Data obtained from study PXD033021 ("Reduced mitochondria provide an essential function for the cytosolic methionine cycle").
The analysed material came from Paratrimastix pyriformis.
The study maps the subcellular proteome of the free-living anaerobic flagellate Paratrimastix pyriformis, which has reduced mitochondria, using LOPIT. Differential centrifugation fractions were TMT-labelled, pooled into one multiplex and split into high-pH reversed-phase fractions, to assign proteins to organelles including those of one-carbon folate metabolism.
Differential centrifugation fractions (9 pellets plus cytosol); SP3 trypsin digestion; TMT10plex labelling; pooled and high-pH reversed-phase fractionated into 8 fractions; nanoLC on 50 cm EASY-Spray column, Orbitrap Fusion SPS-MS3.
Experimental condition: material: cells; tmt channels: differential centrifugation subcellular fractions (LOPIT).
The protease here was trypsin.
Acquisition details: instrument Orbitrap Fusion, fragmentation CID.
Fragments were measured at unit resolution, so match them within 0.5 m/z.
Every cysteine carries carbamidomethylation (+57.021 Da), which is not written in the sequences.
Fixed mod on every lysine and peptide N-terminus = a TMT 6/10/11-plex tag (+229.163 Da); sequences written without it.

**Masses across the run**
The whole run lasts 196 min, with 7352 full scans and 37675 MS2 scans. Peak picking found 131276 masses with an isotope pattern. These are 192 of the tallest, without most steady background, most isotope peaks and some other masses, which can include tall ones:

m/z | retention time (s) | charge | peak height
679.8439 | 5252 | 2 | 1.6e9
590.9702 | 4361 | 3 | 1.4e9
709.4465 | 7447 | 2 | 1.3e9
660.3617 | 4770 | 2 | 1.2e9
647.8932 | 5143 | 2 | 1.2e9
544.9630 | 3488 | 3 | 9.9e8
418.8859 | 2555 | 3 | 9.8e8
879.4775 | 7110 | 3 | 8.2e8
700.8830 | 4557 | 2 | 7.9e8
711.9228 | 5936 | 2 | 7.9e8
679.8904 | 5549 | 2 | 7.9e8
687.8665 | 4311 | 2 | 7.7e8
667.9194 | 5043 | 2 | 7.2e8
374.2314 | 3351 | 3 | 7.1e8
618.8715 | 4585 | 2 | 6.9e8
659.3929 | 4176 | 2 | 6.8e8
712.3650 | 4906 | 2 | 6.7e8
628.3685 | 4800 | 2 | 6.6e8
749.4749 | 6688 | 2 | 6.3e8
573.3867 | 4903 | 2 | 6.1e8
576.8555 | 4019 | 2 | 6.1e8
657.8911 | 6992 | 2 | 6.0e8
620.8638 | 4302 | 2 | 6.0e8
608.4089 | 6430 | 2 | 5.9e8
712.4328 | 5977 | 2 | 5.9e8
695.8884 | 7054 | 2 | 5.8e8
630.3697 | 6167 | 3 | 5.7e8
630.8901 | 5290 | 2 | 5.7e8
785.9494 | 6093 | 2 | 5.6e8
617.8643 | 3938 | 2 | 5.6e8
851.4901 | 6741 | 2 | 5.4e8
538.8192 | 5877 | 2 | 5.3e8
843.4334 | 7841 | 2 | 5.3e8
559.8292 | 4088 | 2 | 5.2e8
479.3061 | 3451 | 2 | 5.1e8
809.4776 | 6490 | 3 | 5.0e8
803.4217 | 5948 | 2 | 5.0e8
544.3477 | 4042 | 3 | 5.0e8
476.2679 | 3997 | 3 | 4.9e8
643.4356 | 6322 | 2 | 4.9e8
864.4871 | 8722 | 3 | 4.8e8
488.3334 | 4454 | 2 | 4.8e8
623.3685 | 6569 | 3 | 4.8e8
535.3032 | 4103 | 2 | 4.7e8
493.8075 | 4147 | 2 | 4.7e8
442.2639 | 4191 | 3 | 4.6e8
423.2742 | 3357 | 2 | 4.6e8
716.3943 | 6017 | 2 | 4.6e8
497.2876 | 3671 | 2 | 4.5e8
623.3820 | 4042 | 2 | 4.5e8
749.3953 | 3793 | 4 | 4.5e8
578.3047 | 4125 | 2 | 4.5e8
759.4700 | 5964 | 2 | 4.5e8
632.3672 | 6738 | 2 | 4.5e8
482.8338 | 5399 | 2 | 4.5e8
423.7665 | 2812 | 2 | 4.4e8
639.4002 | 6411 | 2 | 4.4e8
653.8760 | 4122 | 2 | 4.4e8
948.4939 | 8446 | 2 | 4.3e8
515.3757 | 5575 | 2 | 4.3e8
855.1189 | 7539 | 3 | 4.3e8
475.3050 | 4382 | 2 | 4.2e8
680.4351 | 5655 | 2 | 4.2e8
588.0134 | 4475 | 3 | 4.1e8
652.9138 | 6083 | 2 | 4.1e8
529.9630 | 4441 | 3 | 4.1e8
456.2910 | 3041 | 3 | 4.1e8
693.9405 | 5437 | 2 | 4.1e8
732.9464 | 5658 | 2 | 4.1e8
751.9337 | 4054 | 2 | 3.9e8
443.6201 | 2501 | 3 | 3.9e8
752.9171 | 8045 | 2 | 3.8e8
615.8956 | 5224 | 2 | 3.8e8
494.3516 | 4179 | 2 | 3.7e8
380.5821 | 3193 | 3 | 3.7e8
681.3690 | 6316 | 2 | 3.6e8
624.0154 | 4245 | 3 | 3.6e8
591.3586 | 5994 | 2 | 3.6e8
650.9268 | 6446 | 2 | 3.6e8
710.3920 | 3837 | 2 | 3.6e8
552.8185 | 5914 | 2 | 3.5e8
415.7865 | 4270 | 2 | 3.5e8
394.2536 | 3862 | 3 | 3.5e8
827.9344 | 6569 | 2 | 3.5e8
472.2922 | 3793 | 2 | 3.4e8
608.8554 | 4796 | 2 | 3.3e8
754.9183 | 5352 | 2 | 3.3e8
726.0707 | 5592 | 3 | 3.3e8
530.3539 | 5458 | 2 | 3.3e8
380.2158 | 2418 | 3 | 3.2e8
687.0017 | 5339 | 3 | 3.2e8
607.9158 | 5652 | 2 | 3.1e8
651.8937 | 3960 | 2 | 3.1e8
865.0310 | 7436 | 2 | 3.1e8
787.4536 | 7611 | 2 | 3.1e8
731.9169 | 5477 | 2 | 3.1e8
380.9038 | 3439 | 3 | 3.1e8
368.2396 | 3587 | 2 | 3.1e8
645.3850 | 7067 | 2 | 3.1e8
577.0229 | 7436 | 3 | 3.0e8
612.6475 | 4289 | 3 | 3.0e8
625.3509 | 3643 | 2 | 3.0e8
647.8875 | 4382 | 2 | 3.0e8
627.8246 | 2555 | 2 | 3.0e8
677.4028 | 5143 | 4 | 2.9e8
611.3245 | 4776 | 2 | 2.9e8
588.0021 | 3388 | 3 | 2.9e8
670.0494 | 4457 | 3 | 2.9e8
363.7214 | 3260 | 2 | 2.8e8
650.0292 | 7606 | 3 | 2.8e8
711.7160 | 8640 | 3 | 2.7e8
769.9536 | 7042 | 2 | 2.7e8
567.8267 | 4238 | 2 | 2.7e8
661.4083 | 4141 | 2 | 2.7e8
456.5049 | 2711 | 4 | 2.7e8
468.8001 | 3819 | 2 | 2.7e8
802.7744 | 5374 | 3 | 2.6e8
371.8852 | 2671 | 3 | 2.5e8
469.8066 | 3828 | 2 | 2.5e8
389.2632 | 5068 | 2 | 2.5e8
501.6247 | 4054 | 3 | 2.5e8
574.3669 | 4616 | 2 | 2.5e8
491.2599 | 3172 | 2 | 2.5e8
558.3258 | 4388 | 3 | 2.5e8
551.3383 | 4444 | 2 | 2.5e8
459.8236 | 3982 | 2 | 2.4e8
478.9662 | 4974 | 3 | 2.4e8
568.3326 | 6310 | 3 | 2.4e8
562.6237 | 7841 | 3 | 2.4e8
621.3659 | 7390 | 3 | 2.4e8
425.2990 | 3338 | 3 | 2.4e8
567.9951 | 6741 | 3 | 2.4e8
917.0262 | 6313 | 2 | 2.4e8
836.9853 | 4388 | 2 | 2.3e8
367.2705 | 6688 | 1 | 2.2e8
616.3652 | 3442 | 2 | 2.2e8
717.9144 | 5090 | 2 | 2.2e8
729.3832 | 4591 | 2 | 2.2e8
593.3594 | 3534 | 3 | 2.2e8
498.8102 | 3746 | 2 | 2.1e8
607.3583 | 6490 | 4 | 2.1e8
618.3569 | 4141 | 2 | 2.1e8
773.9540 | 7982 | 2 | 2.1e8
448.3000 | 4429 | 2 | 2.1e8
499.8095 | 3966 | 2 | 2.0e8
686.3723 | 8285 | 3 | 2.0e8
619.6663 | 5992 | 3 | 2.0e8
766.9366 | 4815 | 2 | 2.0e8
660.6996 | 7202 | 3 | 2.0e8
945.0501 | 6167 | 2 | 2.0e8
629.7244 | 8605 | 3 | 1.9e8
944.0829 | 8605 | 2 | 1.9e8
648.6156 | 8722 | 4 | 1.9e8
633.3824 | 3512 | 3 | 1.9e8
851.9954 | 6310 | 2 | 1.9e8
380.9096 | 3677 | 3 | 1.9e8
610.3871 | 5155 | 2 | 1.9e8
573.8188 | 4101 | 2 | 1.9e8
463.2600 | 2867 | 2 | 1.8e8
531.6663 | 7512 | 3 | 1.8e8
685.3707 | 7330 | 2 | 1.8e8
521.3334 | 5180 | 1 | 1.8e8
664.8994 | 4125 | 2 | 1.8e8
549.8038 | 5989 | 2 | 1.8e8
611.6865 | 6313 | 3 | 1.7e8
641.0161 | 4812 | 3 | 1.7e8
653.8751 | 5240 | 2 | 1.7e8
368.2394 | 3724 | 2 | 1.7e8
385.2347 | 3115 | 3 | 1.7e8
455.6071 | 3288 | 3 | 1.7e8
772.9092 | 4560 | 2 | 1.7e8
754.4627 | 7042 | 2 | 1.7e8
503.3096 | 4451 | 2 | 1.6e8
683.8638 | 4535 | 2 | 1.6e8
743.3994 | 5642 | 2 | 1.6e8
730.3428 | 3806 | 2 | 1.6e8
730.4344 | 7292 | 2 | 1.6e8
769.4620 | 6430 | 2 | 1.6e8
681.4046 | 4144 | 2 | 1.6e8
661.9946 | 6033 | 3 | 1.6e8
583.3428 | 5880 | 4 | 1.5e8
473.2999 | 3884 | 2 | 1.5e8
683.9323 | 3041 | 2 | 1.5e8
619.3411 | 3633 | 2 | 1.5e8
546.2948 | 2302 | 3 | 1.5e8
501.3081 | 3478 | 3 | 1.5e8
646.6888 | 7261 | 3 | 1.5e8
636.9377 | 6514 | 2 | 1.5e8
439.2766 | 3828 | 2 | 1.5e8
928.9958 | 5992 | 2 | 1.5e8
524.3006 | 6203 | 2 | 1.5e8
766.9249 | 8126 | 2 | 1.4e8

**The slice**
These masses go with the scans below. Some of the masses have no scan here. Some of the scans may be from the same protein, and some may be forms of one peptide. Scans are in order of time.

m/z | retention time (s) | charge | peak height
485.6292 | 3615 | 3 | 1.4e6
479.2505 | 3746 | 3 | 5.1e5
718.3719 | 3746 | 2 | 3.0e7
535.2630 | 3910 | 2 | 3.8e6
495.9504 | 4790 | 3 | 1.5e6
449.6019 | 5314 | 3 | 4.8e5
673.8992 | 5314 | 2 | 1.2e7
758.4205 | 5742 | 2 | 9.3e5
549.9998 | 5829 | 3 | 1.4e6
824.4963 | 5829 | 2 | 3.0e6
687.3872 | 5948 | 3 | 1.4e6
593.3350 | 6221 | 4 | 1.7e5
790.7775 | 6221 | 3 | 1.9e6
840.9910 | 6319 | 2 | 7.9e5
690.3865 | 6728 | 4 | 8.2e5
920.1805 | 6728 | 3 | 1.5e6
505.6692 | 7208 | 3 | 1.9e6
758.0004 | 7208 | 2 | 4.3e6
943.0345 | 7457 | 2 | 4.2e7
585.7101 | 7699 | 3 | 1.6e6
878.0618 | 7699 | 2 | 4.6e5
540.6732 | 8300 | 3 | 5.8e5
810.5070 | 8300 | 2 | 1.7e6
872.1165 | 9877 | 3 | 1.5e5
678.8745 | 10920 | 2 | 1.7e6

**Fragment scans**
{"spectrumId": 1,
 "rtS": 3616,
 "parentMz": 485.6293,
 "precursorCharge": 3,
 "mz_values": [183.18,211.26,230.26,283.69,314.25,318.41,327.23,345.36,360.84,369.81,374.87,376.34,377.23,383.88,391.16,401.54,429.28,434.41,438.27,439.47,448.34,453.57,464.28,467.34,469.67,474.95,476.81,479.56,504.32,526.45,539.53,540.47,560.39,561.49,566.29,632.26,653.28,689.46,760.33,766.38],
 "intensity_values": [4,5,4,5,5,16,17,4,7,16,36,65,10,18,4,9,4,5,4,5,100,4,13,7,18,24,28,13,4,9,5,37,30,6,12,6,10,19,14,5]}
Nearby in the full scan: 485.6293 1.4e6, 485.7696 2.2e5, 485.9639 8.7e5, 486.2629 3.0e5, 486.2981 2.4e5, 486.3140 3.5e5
Peak identities:
y1	376.34
y3	560.39
y4	689.46
y4 2+	345.36
b2	438.27
b3	566.29
b3 2+	283.69
b4	653.28
b4 2+	327.23
b5	766.38
b5 2+	383.88
b6 2+	448.34
b8 2+	540.47
b4-H2O 2+	318.41
b5-H2O 2+	374.87
b7-H2O 2+	474.95
y1 M+1	377.23
y3 M+1	561.49
Shortlist:
- HAQSLEALK - 0.99

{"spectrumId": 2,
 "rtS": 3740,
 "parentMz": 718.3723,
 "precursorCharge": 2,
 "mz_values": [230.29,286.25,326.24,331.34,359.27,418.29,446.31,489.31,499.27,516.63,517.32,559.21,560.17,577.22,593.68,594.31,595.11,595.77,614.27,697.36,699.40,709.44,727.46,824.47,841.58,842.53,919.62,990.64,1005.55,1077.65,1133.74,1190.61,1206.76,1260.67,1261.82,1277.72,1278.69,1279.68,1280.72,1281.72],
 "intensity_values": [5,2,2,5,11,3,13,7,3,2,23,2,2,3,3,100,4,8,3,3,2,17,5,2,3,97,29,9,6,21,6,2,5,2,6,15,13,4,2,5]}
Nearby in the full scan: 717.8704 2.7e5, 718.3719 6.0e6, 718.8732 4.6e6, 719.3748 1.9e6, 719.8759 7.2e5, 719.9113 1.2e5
Peak identities:
y5	594.31
y8	919.62
y9	990.64
y10	1077.65
b1	359.27
b2	446.31
b3	517.32
b4	614.27
b5	727.46
b6	842.53
b7	1005.55
b8	1133.74
b9	1190.61
b10	1261.82
y3-NH3	286.25
b3-H2O	499.27
b6-H2O	824.47
a1	331.34
a2	418.29
a3	489.31
y5 M+1	595.11
Shortlist:
- ESAPIDYQGAR - 0.99

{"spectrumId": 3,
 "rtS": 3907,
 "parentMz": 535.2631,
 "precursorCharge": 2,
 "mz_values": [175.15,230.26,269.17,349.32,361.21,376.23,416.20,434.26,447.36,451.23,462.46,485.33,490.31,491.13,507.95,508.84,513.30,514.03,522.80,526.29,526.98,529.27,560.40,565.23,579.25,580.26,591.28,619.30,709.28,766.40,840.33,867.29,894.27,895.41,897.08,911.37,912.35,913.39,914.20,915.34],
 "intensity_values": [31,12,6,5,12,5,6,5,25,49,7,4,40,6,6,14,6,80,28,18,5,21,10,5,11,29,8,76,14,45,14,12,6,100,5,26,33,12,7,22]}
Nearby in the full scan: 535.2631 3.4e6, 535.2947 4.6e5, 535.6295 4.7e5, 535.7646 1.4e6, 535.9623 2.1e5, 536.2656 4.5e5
Peak identities: none
Shortlist: no reliable match

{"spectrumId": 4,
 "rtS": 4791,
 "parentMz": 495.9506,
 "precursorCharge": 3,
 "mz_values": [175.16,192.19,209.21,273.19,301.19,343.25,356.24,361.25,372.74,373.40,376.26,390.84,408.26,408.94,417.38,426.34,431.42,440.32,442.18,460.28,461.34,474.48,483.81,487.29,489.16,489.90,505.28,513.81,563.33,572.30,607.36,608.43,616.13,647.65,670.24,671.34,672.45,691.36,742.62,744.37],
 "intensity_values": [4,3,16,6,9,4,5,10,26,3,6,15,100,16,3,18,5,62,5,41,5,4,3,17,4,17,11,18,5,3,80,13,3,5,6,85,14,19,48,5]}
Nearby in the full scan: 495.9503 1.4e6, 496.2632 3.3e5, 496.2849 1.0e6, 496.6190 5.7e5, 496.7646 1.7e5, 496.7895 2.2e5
Peak identities:
y1	175.16
y3	361.25
y4	460.28
y5	607.36
y6	744.37
y6 2+	372.74
y7 2+	408.26
y11 2+	572.30
b5	671.34
b7 2+	440.32
b8 2+ or y10-H2O 2+	513.81
precursor-H2O 3+	489.90
y4 M+1	461.34
y5 M+1	608.43
b5 M+1	672.45
Shortlist:
- LVGGDAHFVSVR - 0.99

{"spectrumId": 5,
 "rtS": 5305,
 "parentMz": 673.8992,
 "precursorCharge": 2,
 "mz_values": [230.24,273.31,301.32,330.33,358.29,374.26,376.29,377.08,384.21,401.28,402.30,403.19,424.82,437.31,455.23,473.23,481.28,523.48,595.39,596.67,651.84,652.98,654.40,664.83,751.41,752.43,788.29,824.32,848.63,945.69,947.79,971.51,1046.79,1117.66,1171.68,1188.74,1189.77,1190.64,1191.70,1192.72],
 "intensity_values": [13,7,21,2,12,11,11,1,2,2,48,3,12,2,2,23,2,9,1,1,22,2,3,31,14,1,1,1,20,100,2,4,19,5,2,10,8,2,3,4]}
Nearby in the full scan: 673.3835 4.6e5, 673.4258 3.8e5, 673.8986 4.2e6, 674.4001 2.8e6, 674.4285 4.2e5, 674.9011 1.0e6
Peak identities:
y1	376.29
y2	523.48
y3	654.40
y4	751.41
y5	848.63
y5 2+	424.82
y6	945.69
y6 2+	473.23
y7	1046.79
b1	301.32
b2	402.30
b7	971.51
y1-H2O	358.29
a1	273.31
a2	374.26
precursor-H2O 2+	664.83
b2 M+1	403.19
y4 M+1	752.43
Shortlist:
- ATPPPMFK - 0.99

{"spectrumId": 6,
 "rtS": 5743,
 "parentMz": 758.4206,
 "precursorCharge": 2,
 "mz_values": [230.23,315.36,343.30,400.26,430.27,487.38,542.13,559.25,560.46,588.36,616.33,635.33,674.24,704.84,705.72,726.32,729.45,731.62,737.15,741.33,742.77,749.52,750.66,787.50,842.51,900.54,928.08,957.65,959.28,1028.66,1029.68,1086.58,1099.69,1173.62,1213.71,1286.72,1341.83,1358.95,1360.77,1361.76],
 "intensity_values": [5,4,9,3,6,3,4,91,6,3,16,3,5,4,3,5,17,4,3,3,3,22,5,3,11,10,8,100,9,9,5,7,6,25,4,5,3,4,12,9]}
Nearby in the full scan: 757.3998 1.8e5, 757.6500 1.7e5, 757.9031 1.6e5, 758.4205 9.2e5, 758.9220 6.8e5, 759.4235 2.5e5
Peak identities: none
Shortlist: no peptide assigned

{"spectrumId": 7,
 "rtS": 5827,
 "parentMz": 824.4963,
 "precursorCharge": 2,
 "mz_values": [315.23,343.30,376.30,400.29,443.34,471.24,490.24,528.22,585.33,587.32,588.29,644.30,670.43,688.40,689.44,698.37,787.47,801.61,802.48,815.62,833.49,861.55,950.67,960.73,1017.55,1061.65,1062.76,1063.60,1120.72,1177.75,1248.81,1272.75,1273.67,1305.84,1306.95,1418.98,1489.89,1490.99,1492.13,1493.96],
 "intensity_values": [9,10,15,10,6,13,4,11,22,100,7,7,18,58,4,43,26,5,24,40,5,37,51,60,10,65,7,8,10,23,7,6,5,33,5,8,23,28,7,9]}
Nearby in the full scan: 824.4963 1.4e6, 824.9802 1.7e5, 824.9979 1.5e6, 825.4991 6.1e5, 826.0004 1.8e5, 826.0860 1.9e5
Peak identities:
y1	376.30
y2	490.24
y3	587.32
y4	688.40
y5	787.47
y6	950.67
y7	1063.60
y8	1120.72
y9	1177.75
y10	1248.81
y11	1305.84
b1	343.30
b2	400.29
b3	471.24
b4	528.22
b5	585.33
b6	698.37
b7	861.55
b8	960.73
b9	1061.65
b11	1272.75
y11-H2O 2+	644.30
a1	315.23
a3	443.34
a7	833.49
y4-H2O or a6	670.43
precursor-H2O 2+	815.62
y3 M+1	588.29
y4 M+1	689.44
b9 M+1	1062.76
b11 M+1	1273.67
y11 M+1	1306.95
Shortlist:
- IGAGGIYVTPNK - 0.99

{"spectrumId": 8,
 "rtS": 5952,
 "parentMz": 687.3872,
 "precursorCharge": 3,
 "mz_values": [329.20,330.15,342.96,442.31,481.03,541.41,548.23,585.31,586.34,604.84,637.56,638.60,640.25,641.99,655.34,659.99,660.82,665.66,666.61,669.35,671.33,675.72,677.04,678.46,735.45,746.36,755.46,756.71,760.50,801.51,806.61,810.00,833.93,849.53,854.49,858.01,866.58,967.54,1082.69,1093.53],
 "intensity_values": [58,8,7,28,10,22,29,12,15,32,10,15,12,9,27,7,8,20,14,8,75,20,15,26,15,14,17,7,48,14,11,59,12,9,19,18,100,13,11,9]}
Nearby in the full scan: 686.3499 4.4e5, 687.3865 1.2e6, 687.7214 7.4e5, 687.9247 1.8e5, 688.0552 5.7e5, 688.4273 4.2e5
Peak identities:
y3	329.20
y4	442.31
y5	541.41
y6	678.46
y7	735.45
y8	849.53
y10	1093.53
b3	585.31
b4 2+	342.96
b5	755.46
b6	854.49
b7	967.54
b8	1082.69
b12 2+	760.50
b13 2+	810.00
b14 2+	866.58
Shortlist:
- QINVAVLDENGHVIPGR - 0.99

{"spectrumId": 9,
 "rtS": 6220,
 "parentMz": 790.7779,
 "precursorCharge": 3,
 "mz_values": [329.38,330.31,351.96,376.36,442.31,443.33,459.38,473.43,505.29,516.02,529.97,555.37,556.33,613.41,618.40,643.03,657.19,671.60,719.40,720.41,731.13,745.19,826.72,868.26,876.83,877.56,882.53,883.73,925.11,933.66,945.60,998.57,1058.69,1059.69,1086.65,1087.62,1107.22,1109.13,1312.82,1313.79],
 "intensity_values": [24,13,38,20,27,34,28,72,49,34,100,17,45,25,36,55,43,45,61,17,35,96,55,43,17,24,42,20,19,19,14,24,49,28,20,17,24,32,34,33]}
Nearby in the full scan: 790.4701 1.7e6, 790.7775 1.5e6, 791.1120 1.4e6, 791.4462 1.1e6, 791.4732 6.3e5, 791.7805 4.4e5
Peak identities:
y1	376.36
y2	505.29
y3	618.40
y4	719.40
y5	882.53
y7	1086.65
y9	1312.82
y9 2+	657.19
b2 2+	351.96
b4	945.60
b4 2+	473.43
b5	1058.69
b5 2+	529.97
b7 2+	643.03
b8 2+	671.60
b9 2+	745.19
b10 2+	826.72
b11 2+	876.83
b12 2+	933.66
y4 M+1	720.41
y5 M+1	883.73
b5 M+1	1059.69
y9 M+1	1313.79
Shortlist:
- KDNELPEGFYTIEK - 0.99

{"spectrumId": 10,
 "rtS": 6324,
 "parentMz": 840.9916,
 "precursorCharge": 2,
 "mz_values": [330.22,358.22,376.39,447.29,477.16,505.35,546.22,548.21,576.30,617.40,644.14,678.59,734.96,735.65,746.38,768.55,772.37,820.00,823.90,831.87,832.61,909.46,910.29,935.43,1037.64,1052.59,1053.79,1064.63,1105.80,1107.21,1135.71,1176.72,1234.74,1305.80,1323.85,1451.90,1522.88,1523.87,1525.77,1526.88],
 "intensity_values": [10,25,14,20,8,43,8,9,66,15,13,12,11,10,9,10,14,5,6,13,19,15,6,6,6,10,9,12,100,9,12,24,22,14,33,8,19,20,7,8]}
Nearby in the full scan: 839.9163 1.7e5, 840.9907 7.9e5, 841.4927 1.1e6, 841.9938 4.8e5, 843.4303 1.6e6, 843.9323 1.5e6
Peak identities:
y1	376.39
y2	447.29
y3	546.22
y4	617.40
y5	746.38
y6	909.46
y8	1105.80
y9	1176.72
y10	1323.85
b1	358.22
b2	505.35
b3	576.30
b5	772.37
b6	935.43
b7	1064.63
b8	1135.71
b9	1234.74
b10	1305.80
a1	330.22
a2	477.16
a3	548.21
precursor-H2O 2+	831.87
y6 M+1	910.29
Shortlist:
- QFAPVYEAVAK - 0.99

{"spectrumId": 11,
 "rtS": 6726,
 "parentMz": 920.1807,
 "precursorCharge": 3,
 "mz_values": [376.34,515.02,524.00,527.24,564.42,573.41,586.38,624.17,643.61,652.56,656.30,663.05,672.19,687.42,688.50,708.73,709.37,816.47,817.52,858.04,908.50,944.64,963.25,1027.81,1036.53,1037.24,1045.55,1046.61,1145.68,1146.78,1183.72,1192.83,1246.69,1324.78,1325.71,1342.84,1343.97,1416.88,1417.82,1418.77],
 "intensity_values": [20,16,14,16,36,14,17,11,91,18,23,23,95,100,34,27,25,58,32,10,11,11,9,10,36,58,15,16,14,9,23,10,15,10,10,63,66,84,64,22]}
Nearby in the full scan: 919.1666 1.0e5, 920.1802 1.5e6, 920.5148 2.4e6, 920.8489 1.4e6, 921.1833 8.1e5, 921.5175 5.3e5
Peak identities:
y1	376.34
y4	687.42
y5	816.47
y6	944.64
y7	1045.55
y10	1342.84
y10 2+	672.19
b4	586.38
b9	1046.61
b10	1145.68
b11	1246.69
b11 2+	624.17
b12 2+	652.56
b13	1416.88
b13 2+	709.37
b19 2+	1036.53
y10-H2O	1324.78
y10-NH3	1325.71
b12-H2O 2+	643.61
b18-H2O 2+	963.25
y3-NH3 or b10 2+	573.41
b19-H2O 2+ or y7-H2O	1027.81
y4 M+1	688.50
y5 M+1	817.52
b10 M+1	1146.78
y10 M+1	1343.97
b13 M+1	1417.82
Shortlist:
- GVTVSTANSVTGLPEATQEPTLK - 0.90

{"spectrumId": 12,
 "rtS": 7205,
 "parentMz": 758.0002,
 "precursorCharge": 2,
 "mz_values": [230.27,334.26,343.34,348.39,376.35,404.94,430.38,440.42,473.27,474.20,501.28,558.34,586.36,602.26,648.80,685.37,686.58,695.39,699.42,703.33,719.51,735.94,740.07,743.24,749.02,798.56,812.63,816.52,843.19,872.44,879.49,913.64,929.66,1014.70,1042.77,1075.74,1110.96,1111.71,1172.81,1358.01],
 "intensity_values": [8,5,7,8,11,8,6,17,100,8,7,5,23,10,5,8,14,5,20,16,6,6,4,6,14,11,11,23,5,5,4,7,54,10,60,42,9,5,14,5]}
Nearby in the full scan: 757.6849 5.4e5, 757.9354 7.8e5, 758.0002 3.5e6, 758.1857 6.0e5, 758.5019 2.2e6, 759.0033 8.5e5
Peak identities:
y1	376.35
y3	586.36
y4	699.42
y5	812.63
y6	913.64
y7	1014.70
y9	1172.81
b1	343.34
b2	430.38
b3	501.28
b4	602.26
b5	703.33
b6	816.52
b7	929.66
b8	1042.77
b5-H2O	685.37
b6-H2O	798.56
a9	1111.71
y2 or a3	473.27
precursor-H2O 2+	749.02
Shortlist:
- ISATTILLPK - 0.99

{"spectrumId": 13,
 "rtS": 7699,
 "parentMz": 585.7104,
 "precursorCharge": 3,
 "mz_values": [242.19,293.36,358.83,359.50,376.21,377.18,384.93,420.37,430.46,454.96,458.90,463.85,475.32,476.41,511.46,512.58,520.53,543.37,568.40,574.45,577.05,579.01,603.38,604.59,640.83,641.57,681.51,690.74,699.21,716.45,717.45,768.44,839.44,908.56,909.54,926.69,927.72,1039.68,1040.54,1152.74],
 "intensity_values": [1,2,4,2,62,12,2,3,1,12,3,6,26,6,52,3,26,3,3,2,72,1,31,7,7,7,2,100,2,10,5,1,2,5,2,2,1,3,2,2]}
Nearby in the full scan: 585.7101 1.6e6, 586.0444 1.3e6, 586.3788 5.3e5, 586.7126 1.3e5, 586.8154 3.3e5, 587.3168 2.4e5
Peak identities:
y1	376.21
y2	475.32
y3	603.38
y4	716.45
y4 2+	358.83
y6 2+	458.90
b3	543.37
b6	768.44
b7	839.44
b7 2+	420.37
b8	926.69
b8 2+	463.85
b9	1039.68
b9 2+	520.53
b10	1152.74
b10 2+	577.05
b11 2+	640.83
b12 2+	690.74
b8-H2O	908.56
b8-H2O 2+	454.96
b9-H2O 2+	511.46
y1 M+1	377.18
y2 M+1	476.41
y4 M+1	717.45
b8-H2O M+1	909.54
b8 M+1	927.72
b9 M+1	1040.54
Shortlist:
- VTLPGAASLIQVK - 0.99

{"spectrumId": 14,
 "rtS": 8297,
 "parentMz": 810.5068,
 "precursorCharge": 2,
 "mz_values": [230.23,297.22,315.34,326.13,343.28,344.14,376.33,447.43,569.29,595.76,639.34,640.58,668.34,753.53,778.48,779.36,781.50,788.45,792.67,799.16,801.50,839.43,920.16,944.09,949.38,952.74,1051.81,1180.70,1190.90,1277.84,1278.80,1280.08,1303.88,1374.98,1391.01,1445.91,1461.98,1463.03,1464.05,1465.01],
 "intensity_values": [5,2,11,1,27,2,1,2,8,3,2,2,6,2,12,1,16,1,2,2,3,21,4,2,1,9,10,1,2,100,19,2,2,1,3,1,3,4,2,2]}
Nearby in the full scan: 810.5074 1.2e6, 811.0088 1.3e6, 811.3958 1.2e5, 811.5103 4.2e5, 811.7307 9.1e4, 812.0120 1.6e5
Peak identities:
y8	839.43
y9	952.74
y10	1051.81
y12	1277.84
b1	343.28
b3	569.29
b4	668.34
b5	781.50
b10	1303.88
b12	1445.91
a1	315.34
a5	753.53
precursor-H2O 2+	801.50
y12 M+1	1278.80
Shortlist:
- LPEVLPAQILAAR - 0.99

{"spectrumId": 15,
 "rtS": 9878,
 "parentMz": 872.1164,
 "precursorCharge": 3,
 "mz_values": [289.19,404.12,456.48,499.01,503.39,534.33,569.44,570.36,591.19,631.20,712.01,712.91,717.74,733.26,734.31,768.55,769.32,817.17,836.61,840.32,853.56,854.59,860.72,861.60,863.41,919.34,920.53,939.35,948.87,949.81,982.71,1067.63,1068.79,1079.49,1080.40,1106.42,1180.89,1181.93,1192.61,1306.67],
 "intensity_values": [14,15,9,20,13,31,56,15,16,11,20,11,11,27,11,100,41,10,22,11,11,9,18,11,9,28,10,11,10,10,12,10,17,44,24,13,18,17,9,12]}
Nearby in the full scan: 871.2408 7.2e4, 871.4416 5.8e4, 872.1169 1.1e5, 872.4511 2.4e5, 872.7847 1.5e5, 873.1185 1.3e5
Peak identities:
y2	289.19
y3	404.12
y4	503.39
y6	733.26
y7	919.34
y8	1079.49
y9	1192.61
y10	1306.67
y11 2+	717.74
b2	456.48
b3	569.44
b7 2+	499.01
b8	1067.63
b8 2+	534.33
b9	1180.89
b11 2+	712.01
b12 2+	768.55
b17 2+	1106.42
b3 M+1	570.36
y6 M+1	734.31
y7 M+1	920.53
y8 M+1	1080.40
b9 M+1	1181.93
Shortlist:
- LLIPLCGAIQNICWDDVDNR - 0.99

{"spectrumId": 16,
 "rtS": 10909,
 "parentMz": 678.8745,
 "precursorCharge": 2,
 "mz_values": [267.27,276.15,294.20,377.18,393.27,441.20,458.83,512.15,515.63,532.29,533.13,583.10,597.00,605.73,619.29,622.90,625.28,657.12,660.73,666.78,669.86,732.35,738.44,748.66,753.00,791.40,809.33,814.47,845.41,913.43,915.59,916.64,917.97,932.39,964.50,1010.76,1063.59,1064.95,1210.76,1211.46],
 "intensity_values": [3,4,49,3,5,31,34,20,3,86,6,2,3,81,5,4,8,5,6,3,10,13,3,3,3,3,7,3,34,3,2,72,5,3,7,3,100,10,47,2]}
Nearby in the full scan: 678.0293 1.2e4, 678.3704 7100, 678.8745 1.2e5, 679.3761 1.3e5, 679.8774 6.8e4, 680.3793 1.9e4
Peak identities:
y2	294.20
y3	441.20
y4	512.15
y5	625.28
y6	738.44
y8	964.50
b1	393.27
b3	619.29
b4	732.35
b5	845.41
b6	916.64
b7	1063.59
b8	1210.76
y2-H2O	276.15
precursor-H2O 2+	669.86
Shortlist:
- YPELLAFFQ - 0.99

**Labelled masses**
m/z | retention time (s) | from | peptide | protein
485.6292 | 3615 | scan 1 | HAQSLEALK | PDI protein A prpA (A0ABQ8UHW5)
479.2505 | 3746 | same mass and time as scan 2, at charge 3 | ESAPIDYQGAR | PDI protein A prpA (A0ABQ8UHW5)
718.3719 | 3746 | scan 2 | ESAPIDYQGAR | PDI protein A prpA (A0ABQ8UHW5)
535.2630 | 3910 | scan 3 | unknown | -
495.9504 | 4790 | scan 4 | LVGGDAHFVSVR | PDI protein A prpA (A0ABQ8UHW5)
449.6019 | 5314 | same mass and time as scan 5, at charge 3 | ATPPPMFK | PDI protein A prpA (A0ABQ8UHW5)
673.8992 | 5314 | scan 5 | ATPPPMFK | PDI protein A prpA (A0ABQ8UHW5)
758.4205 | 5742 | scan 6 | unknown | -
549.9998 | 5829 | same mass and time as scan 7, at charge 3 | IGAGGIYVTPNK | Zymogen granule membrane glycoprotein (A0ABQ8UT05)
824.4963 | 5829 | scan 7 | IGAGGIYVTPNK | Zymogen granule membrane glycoprotein (A0ABQ8UT05)
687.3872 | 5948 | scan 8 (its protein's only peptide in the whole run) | QINVAVLDENGHVIPGR | 40S ribosomal protein S21 (A0ABQ8UJA5) (rests on one peptide)
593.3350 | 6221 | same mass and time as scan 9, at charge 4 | KDNELPEGFYTIEK | Chromo domain-containing protein (A0ABQ8UIE8)
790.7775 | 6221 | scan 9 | KDNELPEGFYTIEK | Chromo domain-containing protein (A0ABQ8UIE8)
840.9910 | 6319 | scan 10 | QFAPVYEAVAK | PDI protein A prpA (A0ABQ8UHW5)
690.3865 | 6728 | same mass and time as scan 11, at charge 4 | GVTVSTANSVTGLPEATQEPTLK | Zymogen granule membrane glycoprotein (A0ABQ8UT05)
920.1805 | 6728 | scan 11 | GVTVSTANSVTGLPEATQEPTLK | Zymogen granule membrane glycoprotein (A0ABQ8UT05)
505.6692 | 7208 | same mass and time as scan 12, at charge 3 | ISATTILLPK | Radial spoke head protein 4 A (A0ABQ8U6T1)
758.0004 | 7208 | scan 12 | ISATTILLPK | Radial spoke head protein 4 A (A0ABQ8U6T1)
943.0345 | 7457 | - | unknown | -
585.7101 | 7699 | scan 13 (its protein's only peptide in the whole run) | VTLPGAASLIQVK | RNA-binding protein BRN1 (A0ABQ8U4S7) (rests on one peptide)
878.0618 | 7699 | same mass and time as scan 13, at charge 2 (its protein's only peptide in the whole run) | VTLPGAASLIQVK | RNA-binding protein BRN1 (A0ABQ8U4S7) (rests on one peptide)
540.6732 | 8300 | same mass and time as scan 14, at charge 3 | LPEVLPAQILAAR | Radial spoke head protein 4 A (A0ABQ8U6T1)
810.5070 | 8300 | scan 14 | LPEVLPAQILAAR | Radial spoke head protein 4 A (A0ABQ8U6T1)
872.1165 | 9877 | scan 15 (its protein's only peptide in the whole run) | LLIPLCGAIQNICWDDVDNR | Uncharacterized protein (A0ABQ8USV1) (rests on one peptide)
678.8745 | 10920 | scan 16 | YPELLAFFQ | PDI protein A prpA (A0ABQ8UHW5)

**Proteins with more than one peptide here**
- Scans 1, 2, 4, 5, 10 and 16: 6 peptides of PDI protein A prpA (PAPYR_5356, A0ABQ8UHW5). These scans cover residues 65-75, 133-143, 191-198, 217-225, 257-265 and 456-467 of its 474 residues.
- Scans 7 and 11: 2 peptides of Zymogen granule membrane glycoprotein (PAPYR_1452, A0ABQ8UT05). These scans cover residues 803-814 and 837-859 of its 3103 residues.
- Scans 12 and 14: 2 peptides of Radial spoke head protein 4 A (PAPYR_10039, A0ABQ8U6T1). These scans cover residues 460-472 and 515-524 of its 561 residues.